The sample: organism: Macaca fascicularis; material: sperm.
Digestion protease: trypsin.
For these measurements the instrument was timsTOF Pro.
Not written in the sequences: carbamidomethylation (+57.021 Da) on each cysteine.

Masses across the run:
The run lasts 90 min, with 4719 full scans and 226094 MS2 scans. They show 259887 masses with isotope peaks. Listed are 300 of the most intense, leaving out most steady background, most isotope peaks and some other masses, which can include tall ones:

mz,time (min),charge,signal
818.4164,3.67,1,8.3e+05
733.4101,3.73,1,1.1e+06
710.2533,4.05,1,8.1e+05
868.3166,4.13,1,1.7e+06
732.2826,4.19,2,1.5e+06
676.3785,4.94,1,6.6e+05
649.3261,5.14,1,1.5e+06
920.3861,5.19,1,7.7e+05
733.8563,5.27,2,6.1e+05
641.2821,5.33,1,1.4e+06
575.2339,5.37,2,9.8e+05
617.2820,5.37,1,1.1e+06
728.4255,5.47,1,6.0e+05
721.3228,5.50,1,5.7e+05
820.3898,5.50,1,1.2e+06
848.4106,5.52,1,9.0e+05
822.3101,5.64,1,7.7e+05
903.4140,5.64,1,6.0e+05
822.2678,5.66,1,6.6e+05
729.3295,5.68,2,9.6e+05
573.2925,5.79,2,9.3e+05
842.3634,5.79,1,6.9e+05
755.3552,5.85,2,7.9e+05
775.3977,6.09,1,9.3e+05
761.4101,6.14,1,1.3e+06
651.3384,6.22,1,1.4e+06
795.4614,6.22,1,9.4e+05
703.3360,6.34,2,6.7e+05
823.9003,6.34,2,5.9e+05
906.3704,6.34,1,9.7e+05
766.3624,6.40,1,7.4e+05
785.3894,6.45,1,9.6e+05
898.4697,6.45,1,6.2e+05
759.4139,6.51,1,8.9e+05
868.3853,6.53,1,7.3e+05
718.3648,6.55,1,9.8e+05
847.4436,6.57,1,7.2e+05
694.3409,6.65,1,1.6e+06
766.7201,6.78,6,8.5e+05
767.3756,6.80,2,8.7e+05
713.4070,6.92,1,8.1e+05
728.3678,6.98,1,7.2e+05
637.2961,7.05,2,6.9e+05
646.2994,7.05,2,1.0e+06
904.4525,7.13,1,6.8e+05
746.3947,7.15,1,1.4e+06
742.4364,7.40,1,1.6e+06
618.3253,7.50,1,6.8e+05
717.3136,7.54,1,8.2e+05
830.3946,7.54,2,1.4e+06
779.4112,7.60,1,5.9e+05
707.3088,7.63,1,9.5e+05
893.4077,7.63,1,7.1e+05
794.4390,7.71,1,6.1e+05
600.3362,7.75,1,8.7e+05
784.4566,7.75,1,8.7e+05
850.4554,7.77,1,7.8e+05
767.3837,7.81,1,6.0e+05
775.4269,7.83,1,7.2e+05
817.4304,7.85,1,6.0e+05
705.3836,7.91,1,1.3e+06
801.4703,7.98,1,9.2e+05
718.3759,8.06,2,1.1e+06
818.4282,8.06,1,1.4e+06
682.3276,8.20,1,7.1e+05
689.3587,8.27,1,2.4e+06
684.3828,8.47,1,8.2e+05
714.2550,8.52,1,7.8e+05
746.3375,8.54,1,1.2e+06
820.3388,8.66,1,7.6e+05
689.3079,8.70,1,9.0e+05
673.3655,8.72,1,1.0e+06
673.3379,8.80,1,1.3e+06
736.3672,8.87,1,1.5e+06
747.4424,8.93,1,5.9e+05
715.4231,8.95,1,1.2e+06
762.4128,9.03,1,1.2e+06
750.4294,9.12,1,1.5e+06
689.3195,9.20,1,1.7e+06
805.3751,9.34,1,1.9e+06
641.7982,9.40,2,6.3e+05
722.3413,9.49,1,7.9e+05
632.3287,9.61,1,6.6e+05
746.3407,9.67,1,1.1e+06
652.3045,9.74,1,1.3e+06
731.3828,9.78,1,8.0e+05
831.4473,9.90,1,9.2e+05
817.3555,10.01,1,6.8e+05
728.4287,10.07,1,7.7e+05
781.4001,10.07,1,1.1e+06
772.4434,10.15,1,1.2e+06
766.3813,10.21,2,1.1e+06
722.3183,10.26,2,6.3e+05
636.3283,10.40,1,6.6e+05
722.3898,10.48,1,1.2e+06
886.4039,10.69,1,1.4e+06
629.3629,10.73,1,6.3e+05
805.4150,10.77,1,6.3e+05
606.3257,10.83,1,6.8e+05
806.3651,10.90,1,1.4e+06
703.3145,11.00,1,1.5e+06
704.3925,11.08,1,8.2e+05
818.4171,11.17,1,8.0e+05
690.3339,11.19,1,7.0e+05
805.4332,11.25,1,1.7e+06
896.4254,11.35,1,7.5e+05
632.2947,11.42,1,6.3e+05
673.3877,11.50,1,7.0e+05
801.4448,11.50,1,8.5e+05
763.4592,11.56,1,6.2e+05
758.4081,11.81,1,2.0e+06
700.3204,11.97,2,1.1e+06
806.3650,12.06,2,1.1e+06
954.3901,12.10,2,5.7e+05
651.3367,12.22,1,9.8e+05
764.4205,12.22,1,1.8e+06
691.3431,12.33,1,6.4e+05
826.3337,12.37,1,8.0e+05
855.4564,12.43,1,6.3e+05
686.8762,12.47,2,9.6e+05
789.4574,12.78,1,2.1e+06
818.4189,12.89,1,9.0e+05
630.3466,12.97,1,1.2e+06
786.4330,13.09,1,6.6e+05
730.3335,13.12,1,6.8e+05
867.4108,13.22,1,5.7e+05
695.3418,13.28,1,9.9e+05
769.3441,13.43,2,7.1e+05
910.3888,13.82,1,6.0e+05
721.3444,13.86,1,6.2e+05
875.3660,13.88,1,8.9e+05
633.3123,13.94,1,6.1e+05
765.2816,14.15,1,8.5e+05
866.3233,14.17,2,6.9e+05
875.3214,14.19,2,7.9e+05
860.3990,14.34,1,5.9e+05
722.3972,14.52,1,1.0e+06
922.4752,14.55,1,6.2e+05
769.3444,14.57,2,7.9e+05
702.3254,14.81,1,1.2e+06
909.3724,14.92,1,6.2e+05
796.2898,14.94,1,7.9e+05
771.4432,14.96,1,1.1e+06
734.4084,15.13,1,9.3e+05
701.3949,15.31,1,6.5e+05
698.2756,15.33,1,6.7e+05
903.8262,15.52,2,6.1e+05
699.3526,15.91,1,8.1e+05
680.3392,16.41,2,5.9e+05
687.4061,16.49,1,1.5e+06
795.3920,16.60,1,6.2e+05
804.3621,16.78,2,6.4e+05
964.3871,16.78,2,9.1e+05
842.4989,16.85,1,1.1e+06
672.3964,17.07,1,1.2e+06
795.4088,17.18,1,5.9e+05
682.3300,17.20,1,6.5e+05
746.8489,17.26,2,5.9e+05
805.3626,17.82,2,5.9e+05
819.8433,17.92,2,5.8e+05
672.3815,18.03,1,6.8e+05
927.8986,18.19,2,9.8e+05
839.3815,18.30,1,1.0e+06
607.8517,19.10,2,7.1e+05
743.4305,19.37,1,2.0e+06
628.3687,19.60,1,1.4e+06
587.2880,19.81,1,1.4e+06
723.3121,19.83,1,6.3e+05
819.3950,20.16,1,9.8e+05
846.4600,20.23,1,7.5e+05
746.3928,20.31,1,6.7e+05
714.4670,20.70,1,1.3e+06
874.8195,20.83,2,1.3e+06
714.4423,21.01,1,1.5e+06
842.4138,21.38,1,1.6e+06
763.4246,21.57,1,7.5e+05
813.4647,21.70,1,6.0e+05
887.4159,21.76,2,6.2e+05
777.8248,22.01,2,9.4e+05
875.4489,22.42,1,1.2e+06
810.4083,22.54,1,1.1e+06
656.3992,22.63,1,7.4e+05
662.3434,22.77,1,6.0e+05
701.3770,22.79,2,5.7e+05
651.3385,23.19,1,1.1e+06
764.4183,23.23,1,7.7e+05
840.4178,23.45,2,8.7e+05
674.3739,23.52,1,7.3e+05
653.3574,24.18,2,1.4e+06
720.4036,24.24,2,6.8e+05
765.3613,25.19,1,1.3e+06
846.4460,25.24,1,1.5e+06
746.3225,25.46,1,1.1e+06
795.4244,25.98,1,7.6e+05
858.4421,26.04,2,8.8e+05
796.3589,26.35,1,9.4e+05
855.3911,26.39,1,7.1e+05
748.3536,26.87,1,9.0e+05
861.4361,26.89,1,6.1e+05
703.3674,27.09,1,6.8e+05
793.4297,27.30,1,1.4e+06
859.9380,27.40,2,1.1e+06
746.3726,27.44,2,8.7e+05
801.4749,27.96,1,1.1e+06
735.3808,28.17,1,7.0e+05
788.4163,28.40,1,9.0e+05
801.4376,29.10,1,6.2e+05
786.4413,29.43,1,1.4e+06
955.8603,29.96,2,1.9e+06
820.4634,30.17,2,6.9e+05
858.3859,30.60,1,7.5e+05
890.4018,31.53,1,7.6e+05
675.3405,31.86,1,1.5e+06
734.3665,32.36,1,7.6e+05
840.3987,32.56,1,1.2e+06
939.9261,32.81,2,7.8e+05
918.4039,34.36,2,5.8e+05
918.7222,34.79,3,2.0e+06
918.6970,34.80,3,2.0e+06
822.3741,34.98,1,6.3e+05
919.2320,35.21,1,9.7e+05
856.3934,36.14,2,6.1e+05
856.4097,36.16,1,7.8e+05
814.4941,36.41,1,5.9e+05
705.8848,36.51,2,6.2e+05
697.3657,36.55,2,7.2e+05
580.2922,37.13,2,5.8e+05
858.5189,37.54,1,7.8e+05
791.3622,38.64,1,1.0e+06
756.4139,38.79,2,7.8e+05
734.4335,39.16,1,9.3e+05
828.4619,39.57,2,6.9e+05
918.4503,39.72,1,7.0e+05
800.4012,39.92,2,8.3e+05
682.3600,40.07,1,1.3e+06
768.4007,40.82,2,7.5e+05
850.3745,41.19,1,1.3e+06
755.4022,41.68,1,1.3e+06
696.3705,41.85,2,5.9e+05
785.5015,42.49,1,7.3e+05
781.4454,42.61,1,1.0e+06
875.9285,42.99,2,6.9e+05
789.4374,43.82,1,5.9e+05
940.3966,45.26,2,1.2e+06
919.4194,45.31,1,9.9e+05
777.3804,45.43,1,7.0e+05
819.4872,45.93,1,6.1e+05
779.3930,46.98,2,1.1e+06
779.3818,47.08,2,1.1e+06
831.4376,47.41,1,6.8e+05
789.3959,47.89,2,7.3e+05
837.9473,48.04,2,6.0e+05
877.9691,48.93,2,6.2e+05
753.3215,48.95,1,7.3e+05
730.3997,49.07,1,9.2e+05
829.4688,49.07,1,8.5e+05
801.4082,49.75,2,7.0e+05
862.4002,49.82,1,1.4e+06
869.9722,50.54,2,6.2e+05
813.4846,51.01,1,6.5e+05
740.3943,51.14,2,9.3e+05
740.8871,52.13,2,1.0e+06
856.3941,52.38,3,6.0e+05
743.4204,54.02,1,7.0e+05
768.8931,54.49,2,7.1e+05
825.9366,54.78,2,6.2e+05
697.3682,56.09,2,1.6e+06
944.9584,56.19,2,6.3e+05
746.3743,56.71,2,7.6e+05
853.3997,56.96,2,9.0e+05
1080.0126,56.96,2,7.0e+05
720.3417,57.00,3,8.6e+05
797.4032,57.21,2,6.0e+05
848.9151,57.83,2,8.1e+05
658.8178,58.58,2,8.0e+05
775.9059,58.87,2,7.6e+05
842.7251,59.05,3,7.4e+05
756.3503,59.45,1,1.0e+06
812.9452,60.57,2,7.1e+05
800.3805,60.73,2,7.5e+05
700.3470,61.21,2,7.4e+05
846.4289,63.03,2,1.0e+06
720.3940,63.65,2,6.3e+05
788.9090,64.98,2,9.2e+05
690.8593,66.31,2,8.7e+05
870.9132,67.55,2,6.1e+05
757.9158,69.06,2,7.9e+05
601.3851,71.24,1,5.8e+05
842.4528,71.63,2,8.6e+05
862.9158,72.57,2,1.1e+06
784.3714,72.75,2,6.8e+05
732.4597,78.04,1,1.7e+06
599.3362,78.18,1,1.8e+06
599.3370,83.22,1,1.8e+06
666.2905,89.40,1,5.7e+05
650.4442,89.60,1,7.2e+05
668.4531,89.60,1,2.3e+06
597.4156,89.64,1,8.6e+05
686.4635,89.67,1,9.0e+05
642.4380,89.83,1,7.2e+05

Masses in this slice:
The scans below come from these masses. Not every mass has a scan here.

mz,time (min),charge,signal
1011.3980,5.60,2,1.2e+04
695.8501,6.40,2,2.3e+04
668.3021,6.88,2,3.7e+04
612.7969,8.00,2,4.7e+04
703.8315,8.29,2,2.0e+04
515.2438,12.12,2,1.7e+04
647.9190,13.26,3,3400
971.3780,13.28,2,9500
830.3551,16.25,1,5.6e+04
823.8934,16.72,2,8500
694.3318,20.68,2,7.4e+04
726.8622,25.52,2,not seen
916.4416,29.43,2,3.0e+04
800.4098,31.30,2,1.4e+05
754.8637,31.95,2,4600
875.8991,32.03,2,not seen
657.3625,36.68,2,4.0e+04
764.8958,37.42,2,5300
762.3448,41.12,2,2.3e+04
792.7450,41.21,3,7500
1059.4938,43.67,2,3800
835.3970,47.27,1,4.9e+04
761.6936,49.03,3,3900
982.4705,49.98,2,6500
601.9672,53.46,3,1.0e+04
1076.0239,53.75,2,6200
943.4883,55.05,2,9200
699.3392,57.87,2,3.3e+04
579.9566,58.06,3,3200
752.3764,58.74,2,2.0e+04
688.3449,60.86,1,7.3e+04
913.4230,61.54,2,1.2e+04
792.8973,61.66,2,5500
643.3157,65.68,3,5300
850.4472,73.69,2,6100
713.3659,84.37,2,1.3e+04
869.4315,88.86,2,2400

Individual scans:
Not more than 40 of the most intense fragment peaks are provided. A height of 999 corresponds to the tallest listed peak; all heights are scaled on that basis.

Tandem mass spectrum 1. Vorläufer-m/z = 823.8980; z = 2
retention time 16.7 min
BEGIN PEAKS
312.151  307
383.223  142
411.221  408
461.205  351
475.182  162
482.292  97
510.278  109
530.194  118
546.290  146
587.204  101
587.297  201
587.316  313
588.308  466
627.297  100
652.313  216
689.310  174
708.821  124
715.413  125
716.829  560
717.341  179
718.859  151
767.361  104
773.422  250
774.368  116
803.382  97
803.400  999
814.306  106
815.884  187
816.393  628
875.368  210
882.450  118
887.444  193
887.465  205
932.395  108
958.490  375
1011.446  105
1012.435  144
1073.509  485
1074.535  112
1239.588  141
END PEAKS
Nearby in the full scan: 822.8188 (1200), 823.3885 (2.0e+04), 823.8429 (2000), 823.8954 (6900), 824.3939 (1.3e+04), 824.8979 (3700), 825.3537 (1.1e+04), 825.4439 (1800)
Candidates: {"TIMDIDADGKPQTNK": "firm"}
Annotation:
587.316	y5
715.413	y6 +K
887.465	y8 +DG
958.490	y9 +A
1073.509	y10 +D
716.829	y13++ +MDI
461.205	b4
689.310	b6 +ID
875.368	b8 +AD
932.395	b9 +G
475.182	internal MDID

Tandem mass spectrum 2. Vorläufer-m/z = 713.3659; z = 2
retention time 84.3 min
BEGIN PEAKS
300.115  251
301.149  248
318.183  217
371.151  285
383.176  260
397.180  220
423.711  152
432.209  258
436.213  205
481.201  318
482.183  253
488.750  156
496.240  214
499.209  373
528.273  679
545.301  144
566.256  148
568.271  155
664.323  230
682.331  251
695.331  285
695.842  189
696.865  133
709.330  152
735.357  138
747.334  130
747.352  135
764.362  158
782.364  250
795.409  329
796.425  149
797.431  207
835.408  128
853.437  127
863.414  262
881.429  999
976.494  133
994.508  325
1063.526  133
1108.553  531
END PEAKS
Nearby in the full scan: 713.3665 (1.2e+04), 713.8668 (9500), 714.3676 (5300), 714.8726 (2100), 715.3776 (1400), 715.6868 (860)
Candidates: {"QAPSDPVSVLNWL": "firm"}
Annotation:
318.183	y2 +WL
545.301	y4 +LN
499.209	b5
695.331	b7 +PV
782.364	b8 +S
881.429	b9 +V
994.508	b10 +L
1108.553	b11 +N
528.273	y4-NH3
481.201	b5-H2O
482.183	b5-NH3
764.362	b8-H2O
863.414	b9-H2O
976.494	b10-H2O
853.437	a9
300.115	internal PSD
371.151	internal APSD

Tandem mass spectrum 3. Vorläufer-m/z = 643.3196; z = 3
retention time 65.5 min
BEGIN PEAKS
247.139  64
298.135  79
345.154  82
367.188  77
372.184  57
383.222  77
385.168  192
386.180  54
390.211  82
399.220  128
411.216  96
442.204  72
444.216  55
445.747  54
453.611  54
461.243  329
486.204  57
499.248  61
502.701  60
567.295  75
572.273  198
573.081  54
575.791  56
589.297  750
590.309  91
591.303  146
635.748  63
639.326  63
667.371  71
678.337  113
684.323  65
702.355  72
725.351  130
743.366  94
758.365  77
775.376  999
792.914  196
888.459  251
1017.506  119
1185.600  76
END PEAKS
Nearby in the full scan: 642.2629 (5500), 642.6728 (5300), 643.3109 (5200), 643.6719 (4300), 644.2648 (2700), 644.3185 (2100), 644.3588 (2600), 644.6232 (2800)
Candidates: {"VNMPTLSPAELWQATNR": "firm"}
Annotation:
390.211	y3 +TNR
461.243	y4 +A
589.297	y5 +Q
775.376	y6 +W
888.459	y7 +L
1017.506	y8 +E
1185.600	y10 +PA
345.154	b3 +VNM
442.204	b4 +P
743.366	b7 +TLS
444.216	y4-NH3
572.273	y5-NH3
758.365	y6-NH3
639.326	b6-NH3
725.351	b7-H2O
298.135	internal PAE
385.168	internal SPAE
386.180	internal WQA
399.220	internal PTLS

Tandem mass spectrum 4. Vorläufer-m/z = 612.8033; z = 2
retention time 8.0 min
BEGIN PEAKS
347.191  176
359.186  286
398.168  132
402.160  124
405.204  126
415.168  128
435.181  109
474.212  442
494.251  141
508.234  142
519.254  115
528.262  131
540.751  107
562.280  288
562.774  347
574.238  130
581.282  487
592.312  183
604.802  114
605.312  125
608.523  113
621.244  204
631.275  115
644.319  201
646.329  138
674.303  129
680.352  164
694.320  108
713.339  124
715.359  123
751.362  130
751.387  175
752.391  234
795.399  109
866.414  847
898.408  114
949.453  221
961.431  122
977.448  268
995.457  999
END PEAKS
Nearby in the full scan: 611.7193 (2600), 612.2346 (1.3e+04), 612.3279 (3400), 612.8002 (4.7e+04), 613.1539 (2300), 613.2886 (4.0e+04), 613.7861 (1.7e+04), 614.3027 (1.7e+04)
Candidates: {"TKEDAVSFAEK": "firm"}
Annotation:
347.191	y3 +AEK
494.251	y4 +F
581.282	y5 +S
680.352	y6 +V
751.387	y7 +A
866.414	y8 +D
995.457	y9 +E
562.280	y10++ +K
359.186	b3 +TKE
474.212	b4 +D
644.319	b6 +AV
949.453	b9 +SFA
977.448	y9-H2O
713.339	b7-H2O
435.181	internal SFAE

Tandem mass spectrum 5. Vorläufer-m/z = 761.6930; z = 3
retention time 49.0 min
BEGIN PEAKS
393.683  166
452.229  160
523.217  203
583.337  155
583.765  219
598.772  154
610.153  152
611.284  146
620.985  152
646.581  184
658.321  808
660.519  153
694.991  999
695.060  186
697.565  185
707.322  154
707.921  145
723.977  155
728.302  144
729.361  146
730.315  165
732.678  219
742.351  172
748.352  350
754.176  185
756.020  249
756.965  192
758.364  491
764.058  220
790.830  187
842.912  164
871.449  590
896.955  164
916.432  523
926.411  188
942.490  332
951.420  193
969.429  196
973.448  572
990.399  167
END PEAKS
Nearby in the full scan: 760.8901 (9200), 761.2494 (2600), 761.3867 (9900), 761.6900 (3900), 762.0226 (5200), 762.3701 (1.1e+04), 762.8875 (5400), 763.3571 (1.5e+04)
Candidates: {"SIHNFMTHPEFAIDEELPR": "good"}
Annotation:
758.364	y6
871.449	y7 +I
942.490	y8 +A
658.321	y11++ +PEF
842.912	y14++ +MTH
916.432	y15++ +F
973.448	y16++ +N
694.991	y17+++ +H
452.229	b4
951.420	b8-NH3
756.020	p-NH3+++

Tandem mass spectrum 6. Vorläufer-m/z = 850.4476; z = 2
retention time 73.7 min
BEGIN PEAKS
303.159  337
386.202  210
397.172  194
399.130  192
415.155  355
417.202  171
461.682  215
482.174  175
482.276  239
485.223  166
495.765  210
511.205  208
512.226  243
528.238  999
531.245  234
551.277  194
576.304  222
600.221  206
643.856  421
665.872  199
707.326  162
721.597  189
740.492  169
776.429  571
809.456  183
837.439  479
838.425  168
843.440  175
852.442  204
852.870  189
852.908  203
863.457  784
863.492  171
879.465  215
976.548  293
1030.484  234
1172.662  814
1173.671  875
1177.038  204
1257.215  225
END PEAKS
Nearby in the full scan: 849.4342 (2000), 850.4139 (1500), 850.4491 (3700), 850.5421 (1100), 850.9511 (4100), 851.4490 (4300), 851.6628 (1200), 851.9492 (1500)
Candidates: {"GDIQNPVLSSINAIMK": "good"}
Annotation:
776.429	y7
863.457	y8 +S
976.548	y9 +L
1172.662	y11 +PV
643.856	y12++ +N
528.238	b5
837.439	b8 +PVL
397.172	b4-NH3
511.205	b5-NH3
707.326	b7-NH3
386.202	internal SINA
1173.671	y11 isotope

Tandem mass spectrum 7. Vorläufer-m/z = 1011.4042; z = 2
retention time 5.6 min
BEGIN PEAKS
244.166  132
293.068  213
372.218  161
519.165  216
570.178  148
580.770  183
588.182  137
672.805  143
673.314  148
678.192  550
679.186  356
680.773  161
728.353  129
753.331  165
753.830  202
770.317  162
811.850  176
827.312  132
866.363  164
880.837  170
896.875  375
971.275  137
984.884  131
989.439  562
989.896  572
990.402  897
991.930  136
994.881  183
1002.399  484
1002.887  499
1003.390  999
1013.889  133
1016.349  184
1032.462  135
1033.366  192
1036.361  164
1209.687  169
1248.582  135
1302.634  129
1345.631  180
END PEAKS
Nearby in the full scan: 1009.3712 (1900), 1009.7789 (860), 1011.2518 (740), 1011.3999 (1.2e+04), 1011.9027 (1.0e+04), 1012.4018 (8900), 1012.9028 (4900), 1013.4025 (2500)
Candidates: {"DNQCCPSK[+43.0058]QNQCSQPK": "speculative"}
Annotation:
244.166	y2 +PK
372.218	y3 +Q
989.439	y8
580.770	y9++ +K[+43.0058]
672.805	y11++ +PS
896.875	y14++ +QCC
678.192	b5
1033.366	b8 +PSK[+43.0058]
1016.349	b8-NH3
880.837	b14-H2O++
1002.399	p-H2O++
1002.887	p-NH3++
1003.390	p-NH3++ isotope

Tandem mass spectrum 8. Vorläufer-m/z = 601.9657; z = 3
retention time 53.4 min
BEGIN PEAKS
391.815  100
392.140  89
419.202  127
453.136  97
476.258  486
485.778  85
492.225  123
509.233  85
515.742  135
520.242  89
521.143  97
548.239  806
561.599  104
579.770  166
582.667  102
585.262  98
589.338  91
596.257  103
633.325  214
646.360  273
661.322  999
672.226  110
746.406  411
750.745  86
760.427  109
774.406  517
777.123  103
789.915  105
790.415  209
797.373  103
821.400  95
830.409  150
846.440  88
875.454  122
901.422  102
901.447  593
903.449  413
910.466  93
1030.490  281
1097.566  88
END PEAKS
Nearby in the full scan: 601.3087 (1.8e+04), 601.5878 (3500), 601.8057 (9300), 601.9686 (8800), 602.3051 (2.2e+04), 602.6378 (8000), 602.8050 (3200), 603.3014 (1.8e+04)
Candidates: {"LMEELEREQQSKQR": "tentative"}
Annotation:
646.360	y5
774.406	y6 +Q
903.449	y7 +E
901.447	b7
1030.490	b8 +E
515.742	b8++
579.770	b9++ +Q

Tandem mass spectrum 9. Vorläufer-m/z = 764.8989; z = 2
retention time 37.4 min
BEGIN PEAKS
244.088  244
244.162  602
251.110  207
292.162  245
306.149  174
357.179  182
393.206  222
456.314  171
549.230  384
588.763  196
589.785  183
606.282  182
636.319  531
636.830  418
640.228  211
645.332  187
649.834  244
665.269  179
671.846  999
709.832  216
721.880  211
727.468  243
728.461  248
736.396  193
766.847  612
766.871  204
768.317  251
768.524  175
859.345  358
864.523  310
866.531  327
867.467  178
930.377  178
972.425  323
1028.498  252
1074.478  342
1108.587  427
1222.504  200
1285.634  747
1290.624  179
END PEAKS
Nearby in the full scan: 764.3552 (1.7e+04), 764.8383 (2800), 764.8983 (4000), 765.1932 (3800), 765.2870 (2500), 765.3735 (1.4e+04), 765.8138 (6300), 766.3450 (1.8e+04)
Candidates: {"SVAYEDHGITVLPK": "firm"}
Annotation:
244.162	y2 +PK
456.314	y4 +VL
727.468	y7 +GIT
864.523	y8 +H
1108.587	y10 +ED
636.319	y11++ +Y
671.846	y12++ +A
665.269	b6
859.345	b8 +HG
972.425	b9 +I
1285.634	b12 +TVL

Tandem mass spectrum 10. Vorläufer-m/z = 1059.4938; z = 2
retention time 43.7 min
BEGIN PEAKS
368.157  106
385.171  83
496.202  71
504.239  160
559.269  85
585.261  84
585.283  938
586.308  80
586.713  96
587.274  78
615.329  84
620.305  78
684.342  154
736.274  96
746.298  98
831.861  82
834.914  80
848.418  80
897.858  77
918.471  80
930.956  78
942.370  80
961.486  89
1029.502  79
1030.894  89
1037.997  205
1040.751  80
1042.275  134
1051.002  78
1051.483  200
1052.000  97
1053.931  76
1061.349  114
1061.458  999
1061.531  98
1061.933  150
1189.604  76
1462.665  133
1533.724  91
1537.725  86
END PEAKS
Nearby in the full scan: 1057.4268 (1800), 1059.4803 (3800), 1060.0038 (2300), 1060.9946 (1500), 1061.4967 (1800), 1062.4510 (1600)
Candidates: unidentified

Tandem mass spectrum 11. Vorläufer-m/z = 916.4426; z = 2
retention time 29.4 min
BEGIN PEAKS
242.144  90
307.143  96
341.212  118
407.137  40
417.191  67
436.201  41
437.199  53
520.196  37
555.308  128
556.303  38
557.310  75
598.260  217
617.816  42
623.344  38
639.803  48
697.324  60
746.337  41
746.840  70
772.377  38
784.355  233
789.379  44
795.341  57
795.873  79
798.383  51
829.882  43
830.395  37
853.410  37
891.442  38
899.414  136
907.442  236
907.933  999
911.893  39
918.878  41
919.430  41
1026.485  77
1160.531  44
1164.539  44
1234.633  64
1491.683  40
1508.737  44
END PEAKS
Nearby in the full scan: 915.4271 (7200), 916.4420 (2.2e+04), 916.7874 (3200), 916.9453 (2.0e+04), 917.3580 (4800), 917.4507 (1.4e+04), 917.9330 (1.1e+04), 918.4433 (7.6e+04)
Candidates: {"QLVVDNHEISVYQCK": "firm"}
Annotation:
307.143	y2 +CK
598.260	y4 +YQ
697.324	y5 +V
784.355	y6 +S
1026.485	y8 +EI
1491.683	y12
746.337	y12++
795.873	y13++ +V
242.144	b2 +QL
341.212	b3 +V
555.308	b5 +VD
1234.633	b11
617.816	b11++
789.379	b7-NH3
1508.737	b13-NH3
907.442	p-H2O++
907.933	p-NH3++
746.840	y12++ isotope

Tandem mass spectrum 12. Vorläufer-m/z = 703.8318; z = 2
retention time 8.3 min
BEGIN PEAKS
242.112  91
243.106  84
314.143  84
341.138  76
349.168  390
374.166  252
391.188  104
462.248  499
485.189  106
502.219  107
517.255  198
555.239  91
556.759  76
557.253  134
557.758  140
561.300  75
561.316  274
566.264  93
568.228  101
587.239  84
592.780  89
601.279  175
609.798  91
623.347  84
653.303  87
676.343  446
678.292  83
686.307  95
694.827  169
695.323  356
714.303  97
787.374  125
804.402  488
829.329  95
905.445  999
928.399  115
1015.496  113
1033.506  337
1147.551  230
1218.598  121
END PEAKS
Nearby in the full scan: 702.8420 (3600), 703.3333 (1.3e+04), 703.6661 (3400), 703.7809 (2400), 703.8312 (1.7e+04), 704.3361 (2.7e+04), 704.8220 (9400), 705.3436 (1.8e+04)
Candidates: {"TSANQTQDVIDSK": "firm"}
Annotation:
349.168	y3 +DSK
462.248	y4 +I
561.316	y5 +V
676.343	y6 +D
804.402	y7 +Q
905.445	y8 +T
1033.506	y9 +Q
517.255	y9++
1147.551	y10 +N
1218.598	y11 +A
609.798	y11++
653.303	y12++ +S
374.166	b4
502.219	b5 +Q
787.374	y7-NH3
1015.496	y9-H2O
601.279	y11-NH3++
242.112	b3-H2O
485.189	b5-NH3
714.303	b7-NH3
829.329	b8-NH3
928.399	b9-NH3
694.827	p-H2O++
695.323	p-NH3++
243.106	internal NQ
314.143	internal ANQ

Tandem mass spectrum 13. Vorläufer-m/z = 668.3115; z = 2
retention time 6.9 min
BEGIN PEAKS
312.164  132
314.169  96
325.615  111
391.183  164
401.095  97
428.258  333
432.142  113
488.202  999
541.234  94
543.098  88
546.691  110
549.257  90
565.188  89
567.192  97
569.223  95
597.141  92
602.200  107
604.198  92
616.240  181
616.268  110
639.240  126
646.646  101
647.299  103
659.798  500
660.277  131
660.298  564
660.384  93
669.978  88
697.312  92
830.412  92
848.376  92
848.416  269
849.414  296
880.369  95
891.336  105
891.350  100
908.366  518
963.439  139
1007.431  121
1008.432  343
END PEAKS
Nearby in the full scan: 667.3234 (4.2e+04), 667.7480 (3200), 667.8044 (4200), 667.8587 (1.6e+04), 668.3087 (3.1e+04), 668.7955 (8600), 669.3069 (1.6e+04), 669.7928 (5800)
Candidates: {"RSEDQYEVPGR": "firm"}
Annotation:
428.258	y4
848.416	y7 +QYE
963.439	y8 +D
488.202	b4
616.268	b5 +Q
908.366	b7 +YE
1007.431	b8 +V
312.164	y3-NH3
830.412	y7-H2O
891.350	b7-NH3
880.369	a7
659.798	p-NH3++
660.298	p-NH3++ isotope

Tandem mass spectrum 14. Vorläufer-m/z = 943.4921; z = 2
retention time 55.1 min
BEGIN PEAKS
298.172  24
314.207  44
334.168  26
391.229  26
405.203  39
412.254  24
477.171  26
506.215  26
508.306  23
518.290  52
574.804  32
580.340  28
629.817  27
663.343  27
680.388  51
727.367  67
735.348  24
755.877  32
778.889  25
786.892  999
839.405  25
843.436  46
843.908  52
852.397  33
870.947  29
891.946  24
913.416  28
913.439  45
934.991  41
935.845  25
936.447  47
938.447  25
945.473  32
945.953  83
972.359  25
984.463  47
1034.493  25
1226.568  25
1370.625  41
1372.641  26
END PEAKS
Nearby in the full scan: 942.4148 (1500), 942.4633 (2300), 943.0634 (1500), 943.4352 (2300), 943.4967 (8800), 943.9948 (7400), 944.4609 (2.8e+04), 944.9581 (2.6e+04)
Candidates: no confident match

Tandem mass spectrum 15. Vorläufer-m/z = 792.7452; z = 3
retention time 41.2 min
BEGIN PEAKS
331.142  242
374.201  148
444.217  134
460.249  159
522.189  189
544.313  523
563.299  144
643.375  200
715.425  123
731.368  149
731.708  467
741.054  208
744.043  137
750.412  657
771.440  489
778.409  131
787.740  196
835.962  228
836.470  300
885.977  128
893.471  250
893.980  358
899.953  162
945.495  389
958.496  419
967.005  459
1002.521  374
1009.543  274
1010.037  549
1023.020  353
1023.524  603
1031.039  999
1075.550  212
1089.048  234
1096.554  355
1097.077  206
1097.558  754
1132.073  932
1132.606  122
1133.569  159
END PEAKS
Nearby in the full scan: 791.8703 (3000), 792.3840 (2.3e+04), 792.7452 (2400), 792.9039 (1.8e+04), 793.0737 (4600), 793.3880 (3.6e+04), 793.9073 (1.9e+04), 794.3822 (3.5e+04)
Candidates: {"IAMGAFDK[+43.0058]TRPTVSSGAVGLAQR": "good"}
Annotation:
544.313	y5
643.375	y6 +V
771.440	y8 +GA
945.495	y10 +SS
750.412	y15++
835.962	y16++ +K[+43.0058]
893.471	y17++ +D
967.005	y18++ +F
1002.521	y19++ +A
1031.039	y20++ +G
1096.554	y21++ +M
731.368	y21+++
1132.073	y22++ +A
444.217	b5
958.496	y18-NH3++
331.142	internal AMGA
836.470	y16++ isotope
893.980	y17++ isotope

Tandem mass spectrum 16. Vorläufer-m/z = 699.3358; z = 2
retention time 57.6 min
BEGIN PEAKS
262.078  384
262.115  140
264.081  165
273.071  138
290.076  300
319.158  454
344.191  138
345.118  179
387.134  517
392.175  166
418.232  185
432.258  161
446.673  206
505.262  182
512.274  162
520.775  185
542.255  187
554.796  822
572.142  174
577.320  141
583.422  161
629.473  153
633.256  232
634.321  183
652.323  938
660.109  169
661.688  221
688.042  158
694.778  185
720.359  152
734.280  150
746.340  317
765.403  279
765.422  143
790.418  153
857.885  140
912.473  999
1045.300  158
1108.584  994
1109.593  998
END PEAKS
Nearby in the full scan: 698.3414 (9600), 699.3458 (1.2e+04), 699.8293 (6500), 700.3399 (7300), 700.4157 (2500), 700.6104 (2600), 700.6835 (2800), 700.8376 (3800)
Candidates: {"CEPVFLFSVN[+0.9840]GK": "good"}
Annotation:
319.158	y3 +N[+0.9840]GK
418.232	y4 +V
505.262	y5 +S
652.323	y6 +F
765.422	y7 +L
912.473	y8 +F
1108.584	y10 +PV
554.796	y10++
290.076	b2 +CE
387.134	b3 +P
633.256	b5 +VF
746.340	b6 +L
634.321	y6-H2O
262.078	a2
344.191	internal PVF
1109.593	y10 isotope

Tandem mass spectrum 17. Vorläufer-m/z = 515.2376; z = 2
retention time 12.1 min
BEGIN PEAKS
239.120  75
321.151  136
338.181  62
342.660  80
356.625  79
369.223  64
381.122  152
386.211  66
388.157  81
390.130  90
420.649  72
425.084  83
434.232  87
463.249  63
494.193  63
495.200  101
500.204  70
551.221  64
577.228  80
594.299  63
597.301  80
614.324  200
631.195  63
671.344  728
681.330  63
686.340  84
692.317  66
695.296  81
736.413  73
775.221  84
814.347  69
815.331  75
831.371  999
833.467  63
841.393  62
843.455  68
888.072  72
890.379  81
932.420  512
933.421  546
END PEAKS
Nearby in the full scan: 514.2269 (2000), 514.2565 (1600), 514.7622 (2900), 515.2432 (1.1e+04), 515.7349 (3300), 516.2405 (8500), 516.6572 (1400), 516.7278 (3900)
Candidates: {"PTCGYLYR": "firm"}
Annotation:
338.181	y2 +YR
614.324	y4 +YL
671.344	y5 +G
831.371	y6 +C
932.420	y7 +T
321.151	y2-NH3
434.232	y3-NH3
597.301	y4-NH3
814.347	y6-NH3
381.122	internal CGY
933.421	y7 isotope

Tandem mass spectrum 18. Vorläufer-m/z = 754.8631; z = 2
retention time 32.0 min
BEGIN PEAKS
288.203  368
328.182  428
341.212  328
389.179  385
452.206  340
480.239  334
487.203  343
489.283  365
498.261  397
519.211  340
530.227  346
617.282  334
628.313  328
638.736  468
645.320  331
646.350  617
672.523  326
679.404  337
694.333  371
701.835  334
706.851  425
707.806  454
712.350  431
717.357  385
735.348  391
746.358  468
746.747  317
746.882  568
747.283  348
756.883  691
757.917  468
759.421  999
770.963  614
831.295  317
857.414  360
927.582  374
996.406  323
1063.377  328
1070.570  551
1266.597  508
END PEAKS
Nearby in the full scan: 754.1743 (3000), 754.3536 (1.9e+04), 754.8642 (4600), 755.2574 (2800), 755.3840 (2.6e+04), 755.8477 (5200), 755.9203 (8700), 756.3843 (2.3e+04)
Candidates: {"DKDGNGYISAAELR": "tentative"}
Annotation:
288.203	y2 +LR
646.350	y6
759.421	y7 +I
530.227	b5
746.358	p-NH3++

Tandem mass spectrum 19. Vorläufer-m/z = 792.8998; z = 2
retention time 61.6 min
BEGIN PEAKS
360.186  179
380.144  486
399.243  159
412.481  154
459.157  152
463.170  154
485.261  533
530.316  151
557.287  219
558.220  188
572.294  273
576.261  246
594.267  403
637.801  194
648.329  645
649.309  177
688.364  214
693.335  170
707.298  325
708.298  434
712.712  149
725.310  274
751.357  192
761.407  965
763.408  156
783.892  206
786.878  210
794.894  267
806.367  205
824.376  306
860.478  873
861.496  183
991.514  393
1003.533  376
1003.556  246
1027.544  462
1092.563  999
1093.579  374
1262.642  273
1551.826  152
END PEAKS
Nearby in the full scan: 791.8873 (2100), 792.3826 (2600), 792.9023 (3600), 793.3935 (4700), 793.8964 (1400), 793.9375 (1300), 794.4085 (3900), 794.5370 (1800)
Candidates: {"TDYLTMVLYSPGPK": "good"}
Annotation:
485.261	y5
648.329	y6 +Y
761.407	y7 +L
860.478	y8 +V
991.514	y9 +M
1092.563	y10 +T
380.144	b3 +TDY
594.267	b5 +LT
725.310	b6 +M
824.376	b7 +V
576.261	b5-H2O
707.298	b6-H2O
806.367	b7-H2O
783.892	p-H2O++

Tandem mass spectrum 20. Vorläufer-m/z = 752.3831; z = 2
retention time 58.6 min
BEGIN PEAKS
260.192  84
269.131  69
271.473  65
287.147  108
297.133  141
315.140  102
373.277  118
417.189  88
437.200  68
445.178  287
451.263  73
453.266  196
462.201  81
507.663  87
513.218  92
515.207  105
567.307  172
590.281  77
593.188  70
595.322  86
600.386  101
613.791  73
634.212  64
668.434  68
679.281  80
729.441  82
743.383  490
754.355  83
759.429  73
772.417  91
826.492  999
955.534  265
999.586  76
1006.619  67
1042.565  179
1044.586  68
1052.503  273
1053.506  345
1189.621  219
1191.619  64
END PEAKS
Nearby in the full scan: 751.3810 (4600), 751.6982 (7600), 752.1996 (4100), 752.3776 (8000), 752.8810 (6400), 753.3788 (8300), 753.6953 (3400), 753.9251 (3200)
Candidates: {"QWFSEPENILIK": "firm"}
Annotation:
260.192	y2 +IK
373.277	y3 +L
729.441	y6 +ENI
826.492	y7 +P
955.534	y8 +E
1042.565	y9 +S
1189.621	y10 +F
595.322	y10++
315.140	b2 +QW
297.133	b2-H2O
445.178	b3-NH3
287.147	a2
743.383	p-H2O++
567.307	internal PENIL

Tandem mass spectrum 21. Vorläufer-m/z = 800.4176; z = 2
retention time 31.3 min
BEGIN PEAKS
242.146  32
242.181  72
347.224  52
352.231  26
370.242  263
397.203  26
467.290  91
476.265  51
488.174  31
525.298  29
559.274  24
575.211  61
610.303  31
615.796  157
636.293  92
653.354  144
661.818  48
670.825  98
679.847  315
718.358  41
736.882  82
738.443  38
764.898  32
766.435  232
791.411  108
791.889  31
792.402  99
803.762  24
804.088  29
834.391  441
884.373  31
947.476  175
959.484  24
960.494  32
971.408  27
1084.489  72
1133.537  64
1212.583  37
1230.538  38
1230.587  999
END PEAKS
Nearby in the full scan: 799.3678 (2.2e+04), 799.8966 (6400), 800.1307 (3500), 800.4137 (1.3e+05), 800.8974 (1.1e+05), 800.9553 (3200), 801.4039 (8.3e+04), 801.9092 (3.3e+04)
Candidates: {"AGLKPGELPTCESLK": "firm"}
Annotation:
347.224	y3 +SLK
476.265	y4 +E
636.293	y5 +C
834.391	y7 +PT
947.476	y8 +L
1133.537	y10 +GE
1230.587	y11 +P
615.796	y11++
679.847	y12++ +K
764.898	y14++ +GL
242.146	b3 +AGL
370.242	b4 +K
467.290	b5 +P
653.354	b7 +GE
766.435	b8 +L
670.825	b13++
1212.583	y11-H2O
352.231	b4-H2O
661.818	b13-H2O++
718.358	b14-H2O++
738.443	a8
791.411	p-H2O++
397.203	internal PGEL
488.174	internal PTCE

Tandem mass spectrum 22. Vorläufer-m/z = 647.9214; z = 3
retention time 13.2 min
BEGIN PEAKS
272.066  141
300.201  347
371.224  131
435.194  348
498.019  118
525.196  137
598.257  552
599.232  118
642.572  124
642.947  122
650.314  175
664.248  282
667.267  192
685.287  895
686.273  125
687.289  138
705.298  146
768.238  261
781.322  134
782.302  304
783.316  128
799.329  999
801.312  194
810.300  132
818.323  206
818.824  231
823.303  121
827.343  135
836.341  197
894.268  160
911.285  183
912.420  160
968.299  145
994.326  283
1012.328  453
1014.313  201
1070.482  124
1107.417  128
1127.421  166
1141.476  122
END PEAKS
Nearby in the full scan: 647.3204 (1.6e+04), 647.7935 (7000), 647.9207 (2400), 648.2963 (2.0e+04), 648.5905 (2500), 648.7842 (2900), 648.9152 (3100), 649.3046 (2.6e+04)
Candidates: {"ECDQDHSGTLNSYEMR": "firm"}
Annotation:
435.194	y3 +EMR
598.257	y4 +Y
685.287	y5 +S
799.329	y6 +N
912.420	y7 +L
1070.482	y9 +GT
705.298	y12++ +DHS
667.267	y5-H2O
781.322	y6-H2O
782.302	y6-NH3
818.323	y14-NH3++
272.066	b2-H2O
911.285	b8-H2O
1012.328	b9-H2O
664.248	b12-NH3++
810.300	b14-NH3++
818.824	y14-NH3++ isotope

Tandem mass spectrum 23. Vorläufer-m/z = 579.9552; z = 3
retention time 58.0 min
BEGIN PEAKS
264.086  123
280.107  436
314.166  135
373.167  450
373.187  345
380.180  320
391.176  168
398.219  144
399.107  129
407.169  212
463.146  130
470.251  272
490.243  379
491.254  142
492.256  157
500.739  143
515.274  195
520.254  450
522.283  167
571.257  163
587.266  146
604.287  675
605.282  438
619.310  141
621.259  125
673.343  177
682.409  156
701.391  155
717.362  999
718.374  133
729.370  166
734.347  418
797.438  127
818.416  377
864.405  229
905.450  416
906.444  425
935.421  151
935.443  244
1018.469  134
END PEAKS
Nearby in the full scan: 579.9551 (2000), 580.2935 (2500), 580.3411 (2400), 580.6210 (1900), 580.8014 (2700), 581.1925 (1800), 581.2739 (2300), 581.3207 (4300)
Candidates: {"VICFVDVSTLNVEDK": "firm"}
Annotation:
391.176	y3 +EDK
490.243	y4 +V
604.287	y5 +N
818.416	y7 +TL
905.450	y8 +S
373.187	b3 +VIC
520.254	b4 +F
734.347	b6 +VD
373.167	y3-H2O
587.266	y5-NH3
492.256	a4
314.166	internal VDV
407.169	internal CFV

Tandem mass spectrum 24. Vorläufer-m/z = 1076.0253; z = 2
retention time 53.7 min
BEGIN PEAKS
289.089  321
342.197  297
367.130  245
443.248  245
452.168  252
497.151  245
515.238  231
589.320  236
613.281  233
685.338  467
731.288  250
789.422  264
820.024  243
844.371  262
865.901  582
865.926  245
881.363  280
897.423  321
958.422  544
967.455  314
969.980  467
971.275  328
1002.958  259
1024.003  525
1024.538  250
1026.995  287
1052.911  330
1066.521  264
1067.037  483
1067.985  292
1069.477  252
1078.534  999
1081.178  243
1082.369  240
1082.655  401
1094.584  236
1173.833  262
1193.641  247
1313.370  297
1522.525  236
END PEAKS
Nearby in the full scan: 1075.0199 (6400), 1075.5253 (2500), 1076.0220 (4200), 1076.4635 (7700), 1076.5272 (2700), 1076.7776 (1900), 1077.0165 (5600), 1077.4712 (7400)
Candidates: {"VDCQDLLNPNLLAGIHCAK": "tentative"}
Annotation:
515.238	y4
685.338	y6 +GI
1193.641	y11
731.288	b6
844.371	b7 +L
958.422	b8 +N
967.455	b17++
1002.958	b18++ +A
1067.037	p-H2O++

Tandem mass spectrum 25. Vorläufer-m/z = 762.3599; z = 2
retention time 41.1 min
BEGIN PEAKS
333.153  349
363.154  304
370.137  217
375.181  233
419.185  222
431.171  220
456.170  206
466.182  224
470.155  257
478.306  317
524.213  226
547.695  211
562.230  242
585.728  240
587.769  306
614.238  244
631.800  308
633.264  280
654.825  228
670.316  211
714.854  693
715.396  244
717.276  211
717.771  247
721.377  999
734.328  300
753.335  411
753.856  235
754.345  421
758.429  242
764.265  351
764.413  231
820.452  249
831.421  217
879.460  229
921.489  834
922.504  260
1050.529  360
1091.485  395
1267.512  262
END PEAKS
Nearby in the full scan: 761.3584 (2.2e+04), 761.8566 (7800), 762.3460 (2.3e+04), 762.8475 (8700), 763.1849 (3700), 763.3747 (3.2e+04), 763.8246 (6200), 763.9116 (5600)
Candidates: {"DTEQETVNEFLAK": "good"}
Annotation:
721.377	y6
820.452	y7 +V
921.489	y8 +T
1050.529	y9 +E
456.170	b4-H2O

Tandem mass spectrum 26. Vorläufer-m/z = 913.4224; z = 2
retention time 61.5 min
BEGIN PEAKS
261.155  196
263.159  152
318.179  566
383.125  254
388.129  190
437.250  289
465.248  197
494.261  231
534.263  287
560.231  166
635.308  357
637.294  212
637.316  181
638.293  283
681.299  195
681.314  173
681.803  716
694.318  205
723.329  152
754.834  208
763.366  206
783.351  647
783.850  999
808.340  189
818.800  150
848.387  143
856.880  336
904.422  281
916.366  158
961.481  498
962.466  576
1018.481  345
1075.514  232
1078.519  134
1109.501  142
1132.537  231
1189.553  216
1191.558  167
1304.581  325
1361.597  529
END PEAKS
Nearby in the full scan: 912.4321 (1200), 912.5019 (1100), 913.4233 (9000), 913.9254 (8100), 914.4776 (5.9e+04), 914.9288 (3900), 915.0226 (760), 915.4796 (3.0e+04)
Candidates: {"LFGFGDGGGGPTQTMLDR": "firm"}
Annotation:
534.263	y4
635.308	y5 +T
763.366	y6 +Q
961.481	y8 +PT
1018.481	y9 +G
1075.514	y10 +G
1132.537	y11 +G
1189.553	y12 +G
1304.581	y13 +D
1361.597	y14 +G
681.314	y14++
754.834	y15++ +F
783.351	y16++ +G
856.880	y17++ +F
261.155	b2 +LF
318.179	b3 +G
465.248	b4 +F
637.294	b6 +GD
694.318	b7 +G
1191.558	b13
848.387	y17-NH3++
437.250	a4
904.422	p-H2O++
783.850	y16++ isotope

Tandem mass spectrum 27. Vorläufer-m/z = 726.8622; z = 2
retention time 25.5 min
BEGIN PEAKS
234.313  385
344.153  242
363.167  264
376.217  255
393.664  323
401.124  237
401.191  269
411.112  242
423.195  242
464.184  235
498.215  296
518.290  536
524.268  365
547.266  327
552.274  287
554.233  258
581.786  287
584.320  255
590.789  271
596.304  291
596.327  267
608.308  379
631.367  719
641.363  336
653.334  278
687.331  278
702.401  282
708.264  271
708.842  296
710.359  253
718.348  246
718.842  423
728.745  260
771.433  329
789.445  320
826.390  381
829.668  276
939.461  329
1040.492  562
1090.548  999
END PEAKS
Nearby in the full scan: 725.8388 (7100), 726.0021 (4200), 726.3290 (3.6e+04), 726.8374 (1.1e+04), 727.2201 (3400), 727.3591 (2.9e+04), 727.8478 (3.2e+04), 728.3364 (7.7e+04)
Candidates: {"FNTSDVSAIEKNK": "firm"}
Annotation:
518.290	y4
631.367	y5 +I
702.401	y6 +A
789.445	y7 +S
1090.548	y10 +SDV
596.304	y11++ +T
653.334	y12++ +N
363.167	b3 +FNT
771.433	y7-H2O
718.348	p-NH3++

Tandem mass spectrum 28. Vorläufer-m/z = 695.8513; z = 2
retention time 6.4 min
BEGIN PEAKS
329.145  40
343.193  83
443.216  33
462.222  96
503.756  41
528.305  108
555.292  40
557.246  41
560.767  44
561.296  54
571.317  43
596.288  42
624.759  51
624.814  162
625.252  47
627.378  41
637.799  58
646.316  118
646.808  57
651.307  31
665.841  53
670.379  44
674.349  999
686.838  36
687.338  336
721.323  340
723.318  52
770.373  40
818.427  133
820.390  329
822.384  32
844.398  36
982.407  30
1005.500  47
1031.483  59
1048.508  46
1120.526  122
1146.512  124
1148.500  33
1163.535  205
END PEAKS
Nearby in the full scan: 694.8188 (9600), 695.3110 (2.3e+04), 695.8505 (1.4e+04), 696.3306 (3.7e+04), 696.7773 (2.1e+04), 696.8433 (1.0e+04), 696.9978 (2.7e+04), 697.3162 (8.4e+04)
Candidates: {"VKDGK[+43.0058]VCVSAER": "fair", "VK[+43.0058]DGKVCVSAER": "speculative", "[+43.0058]-VKDGKVCVSAER": "speculative"}
The fragments leave the site open.
Annotation under the best match:
462.222	y4
561.296	y5 +V
721.323	y6 +C
820.390	y7 +V
1048.508	y9 +GK[+43.0058]
1163.535	y10 +D
646.316	y11++ +K
343.193	b3 +VKD
571.317	b5 +GK[+43.0058]
670.379	b6 +V
1031.483	y9-NH3
1146.512	y10-NH3
637.799	y11-NH3++
686.838	p-H2O++
687.338	p-NH3++
443.216	internal DGK[+43.0058]V

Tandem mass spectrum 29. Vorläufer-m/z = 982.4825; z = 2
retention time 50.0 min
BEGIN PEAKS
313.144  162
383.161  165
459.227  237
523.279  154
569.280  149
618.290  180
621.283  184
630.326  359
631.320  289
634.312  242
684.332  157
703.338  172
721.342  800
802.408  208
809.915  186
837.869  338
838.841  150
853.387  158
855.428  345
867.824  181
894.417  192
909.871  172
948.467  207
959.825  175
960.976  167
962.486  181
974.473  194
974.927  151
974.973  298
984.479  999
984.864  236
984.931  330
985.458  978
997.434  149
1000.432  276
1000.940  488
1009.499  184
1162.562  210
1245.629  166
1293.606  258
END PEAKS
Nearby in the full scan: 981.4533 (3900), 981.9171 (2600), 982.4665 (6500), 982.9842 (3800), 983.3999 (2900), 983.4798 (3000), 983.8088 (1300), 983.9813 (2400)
Candidates: {"MDVLK[+43.0058]ATAEQISSQTGNK": "tentative"}
Annotation:
634.312	y6
721.342	y7 +S
962.486	y9 +QI
1162.562	y11 +AE
809.915	y15++
459.227	b4
630.326	b5 +K[+43.0058]
802.408	b7 +AT
703.338	y7-H2O
684.332	b6-NH3
855.428	b8-H2O
984.479	b9-H2O
985.458	b9-NH3

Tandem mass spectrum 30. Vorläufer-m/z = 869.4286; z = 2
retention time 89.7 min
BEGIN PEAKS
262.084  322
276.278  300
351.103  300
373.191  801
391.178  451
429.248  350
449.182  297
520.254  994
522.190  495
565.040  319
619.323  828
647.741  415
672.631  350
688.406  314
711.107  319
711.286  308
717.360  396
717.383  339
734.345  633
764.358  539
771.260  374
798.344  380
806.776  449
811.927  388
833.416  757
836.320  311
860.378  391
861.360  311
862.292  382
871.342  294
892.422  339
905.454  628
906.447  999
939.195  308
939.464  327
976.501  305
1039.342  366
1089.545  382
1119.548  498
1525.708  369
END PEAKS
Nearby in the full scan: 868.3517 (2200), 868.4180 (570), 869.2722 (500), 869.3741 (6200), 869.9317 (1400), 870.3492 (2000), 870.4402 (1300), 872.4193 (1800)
The same neutral mass as scan 23, at another charge, but 32 min later. Shared peaks include that scan's b3, b4, b6, y3 and y8.
Candidates: {"VICFVDVSTLNVEDK": "firm"}
Annotation:
391.178	y3 +EDK
717.383	y6 +LNV
905.454	y8 +ST
1119.548	y10 +DV
1525.708	y13 +CFV
373.191	b3 +VIC
520.254	b4 +F
619.323	b5 +V
734.345	b6 +D
833.416	b7 +V

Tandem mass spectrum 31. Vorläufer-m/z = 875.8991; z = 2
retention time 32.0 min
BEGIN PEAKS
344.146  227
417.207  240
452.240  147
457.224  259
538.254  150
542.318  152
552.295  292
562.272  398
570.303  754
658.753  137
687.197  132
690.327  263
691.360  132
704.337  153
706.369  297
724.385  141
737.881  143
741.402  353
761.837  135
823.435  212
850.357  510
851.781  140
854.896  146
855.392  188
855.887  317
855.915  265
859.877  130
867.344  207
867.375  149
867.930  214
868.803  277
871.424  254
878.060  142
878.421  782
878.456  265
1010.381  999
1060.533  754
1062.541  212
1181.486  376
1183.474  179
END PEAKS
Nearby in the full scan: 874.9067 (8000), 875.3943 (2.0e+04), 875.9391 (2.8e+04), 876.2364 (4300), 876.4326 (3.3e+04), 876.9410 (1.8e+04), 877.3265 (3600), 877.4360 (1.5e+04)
Candidates: {"EVDLLK[+43.0058]CCQQQMR": "good"}
Annotation:
562.272	y4
690.327	y5 +Q
850.357	y6 +C
1010.381	y7 +C
1181.486	y8 +K[+43.0058]
704.337	y10++ +LL
761.837	y11++ +D
344.146	b3 +EVD
457.224	b4 +L
570.303	b5 +L
741.402	b6 +K[+43.0058]
552.295	b5-H2O
724.385	b6-NH3
867.375	p-NH3++

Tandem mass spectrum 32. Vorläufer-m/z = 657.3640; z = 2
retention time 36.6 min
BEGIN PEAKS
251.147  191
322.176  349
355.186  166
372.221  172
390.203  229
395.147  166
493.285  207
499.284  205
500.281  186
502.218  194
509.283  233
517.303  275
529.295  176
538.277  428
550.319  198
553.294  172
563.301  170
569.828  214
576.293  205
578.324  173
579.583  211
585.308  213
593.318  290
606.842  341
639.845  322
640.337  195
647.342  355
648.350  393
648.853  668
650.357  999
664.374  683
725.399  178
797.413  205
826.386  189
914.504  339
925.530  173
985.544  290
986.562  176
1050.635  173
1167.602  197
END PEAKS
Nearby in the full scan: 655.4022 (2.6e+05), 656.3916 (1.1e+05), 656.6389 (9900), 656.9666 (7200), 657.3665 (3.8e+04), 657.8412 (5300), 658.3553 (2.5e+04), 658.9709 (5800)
Candidates: {"TGGIAHLFKQNK": "firm"}
Annotation:
517.303	y4
664.374	y5 +F
914.504	y7 +HL
985.544	y8 +A
493.285	y8++
578.324	y10++ +GI
606.842	y11++ +G
650.357	b7
797.413	b8 +F
925.530	b9 +K
1167.602	b11 +QN
500.281	y4-NH3
647.342	y5-NH3
569.828	y10-NH3++
390.203	b8-H2O++
648.350	p-H2O++
648.853	p-NH3++
251.147	internal HL

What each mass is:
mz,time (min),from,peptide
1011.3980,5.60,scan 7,DNQCCPSK[+43.0058]QNQCSQPK (only a guess)
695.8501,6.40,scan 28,VKDGK[+43.0058]VCVSAER (site uncertain)
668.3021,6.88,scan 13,RSEDQYEVPGR
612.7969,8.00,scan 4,TKEDAVSFAEK
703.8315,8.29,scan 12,TSANQTQDVIDSK
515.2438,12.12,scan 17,PTCGYLYR
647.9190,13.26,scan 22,ECDQDHSGTLNSYEMR
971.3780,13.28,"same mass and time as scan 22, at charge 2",ECDQDHSGTLNSYEMR
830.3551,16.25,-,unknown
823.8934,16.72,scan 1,TIMDIDADGKPQTNK
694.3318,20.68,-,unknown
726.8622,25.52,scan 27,FNTSDVSAIEKNK
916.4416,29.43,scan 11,QLVVDNHEISVYQCK
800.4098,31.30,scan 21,AGLKPGELPTCESLK
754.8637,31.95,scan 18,DKDGNGYISAAELR (uncertain)
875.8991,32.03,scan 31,EVDLLK[+43.0058]CCQQQMR
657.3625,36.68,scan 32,TGGIAHLFKQNK
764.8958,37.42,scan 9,SVAYEDHGITVLPK
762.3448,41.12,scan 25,DTEQETVNEFLAK
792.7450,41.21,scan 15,IAMGAFDK[+43.0058]TRPTVSSGAVGLAQR
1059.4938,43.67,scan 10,unknown
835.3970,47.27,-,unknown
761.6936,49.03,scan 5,SIHNFMTHPEFAIDEELPR
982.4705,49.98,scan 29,MDVLK[+43.0058]ATAEQISSQTGNK (only a guess)
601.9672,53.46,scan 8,LMEELEREQQSKQR (only a guess)
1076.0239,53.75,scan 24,VDCQDLLNPNLLAGIHCAK (uncertain)
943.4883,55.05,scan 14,unknown
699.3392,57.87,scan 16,CEPVFLFSVN[+0.9840]GK
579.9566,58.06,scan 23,VICFVDVSTLNVEDK
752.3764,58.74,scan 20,QWFSEPENILIK
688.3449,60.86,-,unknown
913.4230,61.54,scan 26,LFGFGDGGGGPTQTMLDR
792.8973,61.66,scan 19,TDYLTMVLYSPGPK
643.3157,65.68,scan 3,VNMPTLSPAELWQATNR
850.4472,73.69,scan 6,GDIQNPVLSSINAIMK
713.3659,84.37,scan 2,QAPSDPVSVLNWL
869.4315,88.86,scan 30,VICFVDVSTLNVEDK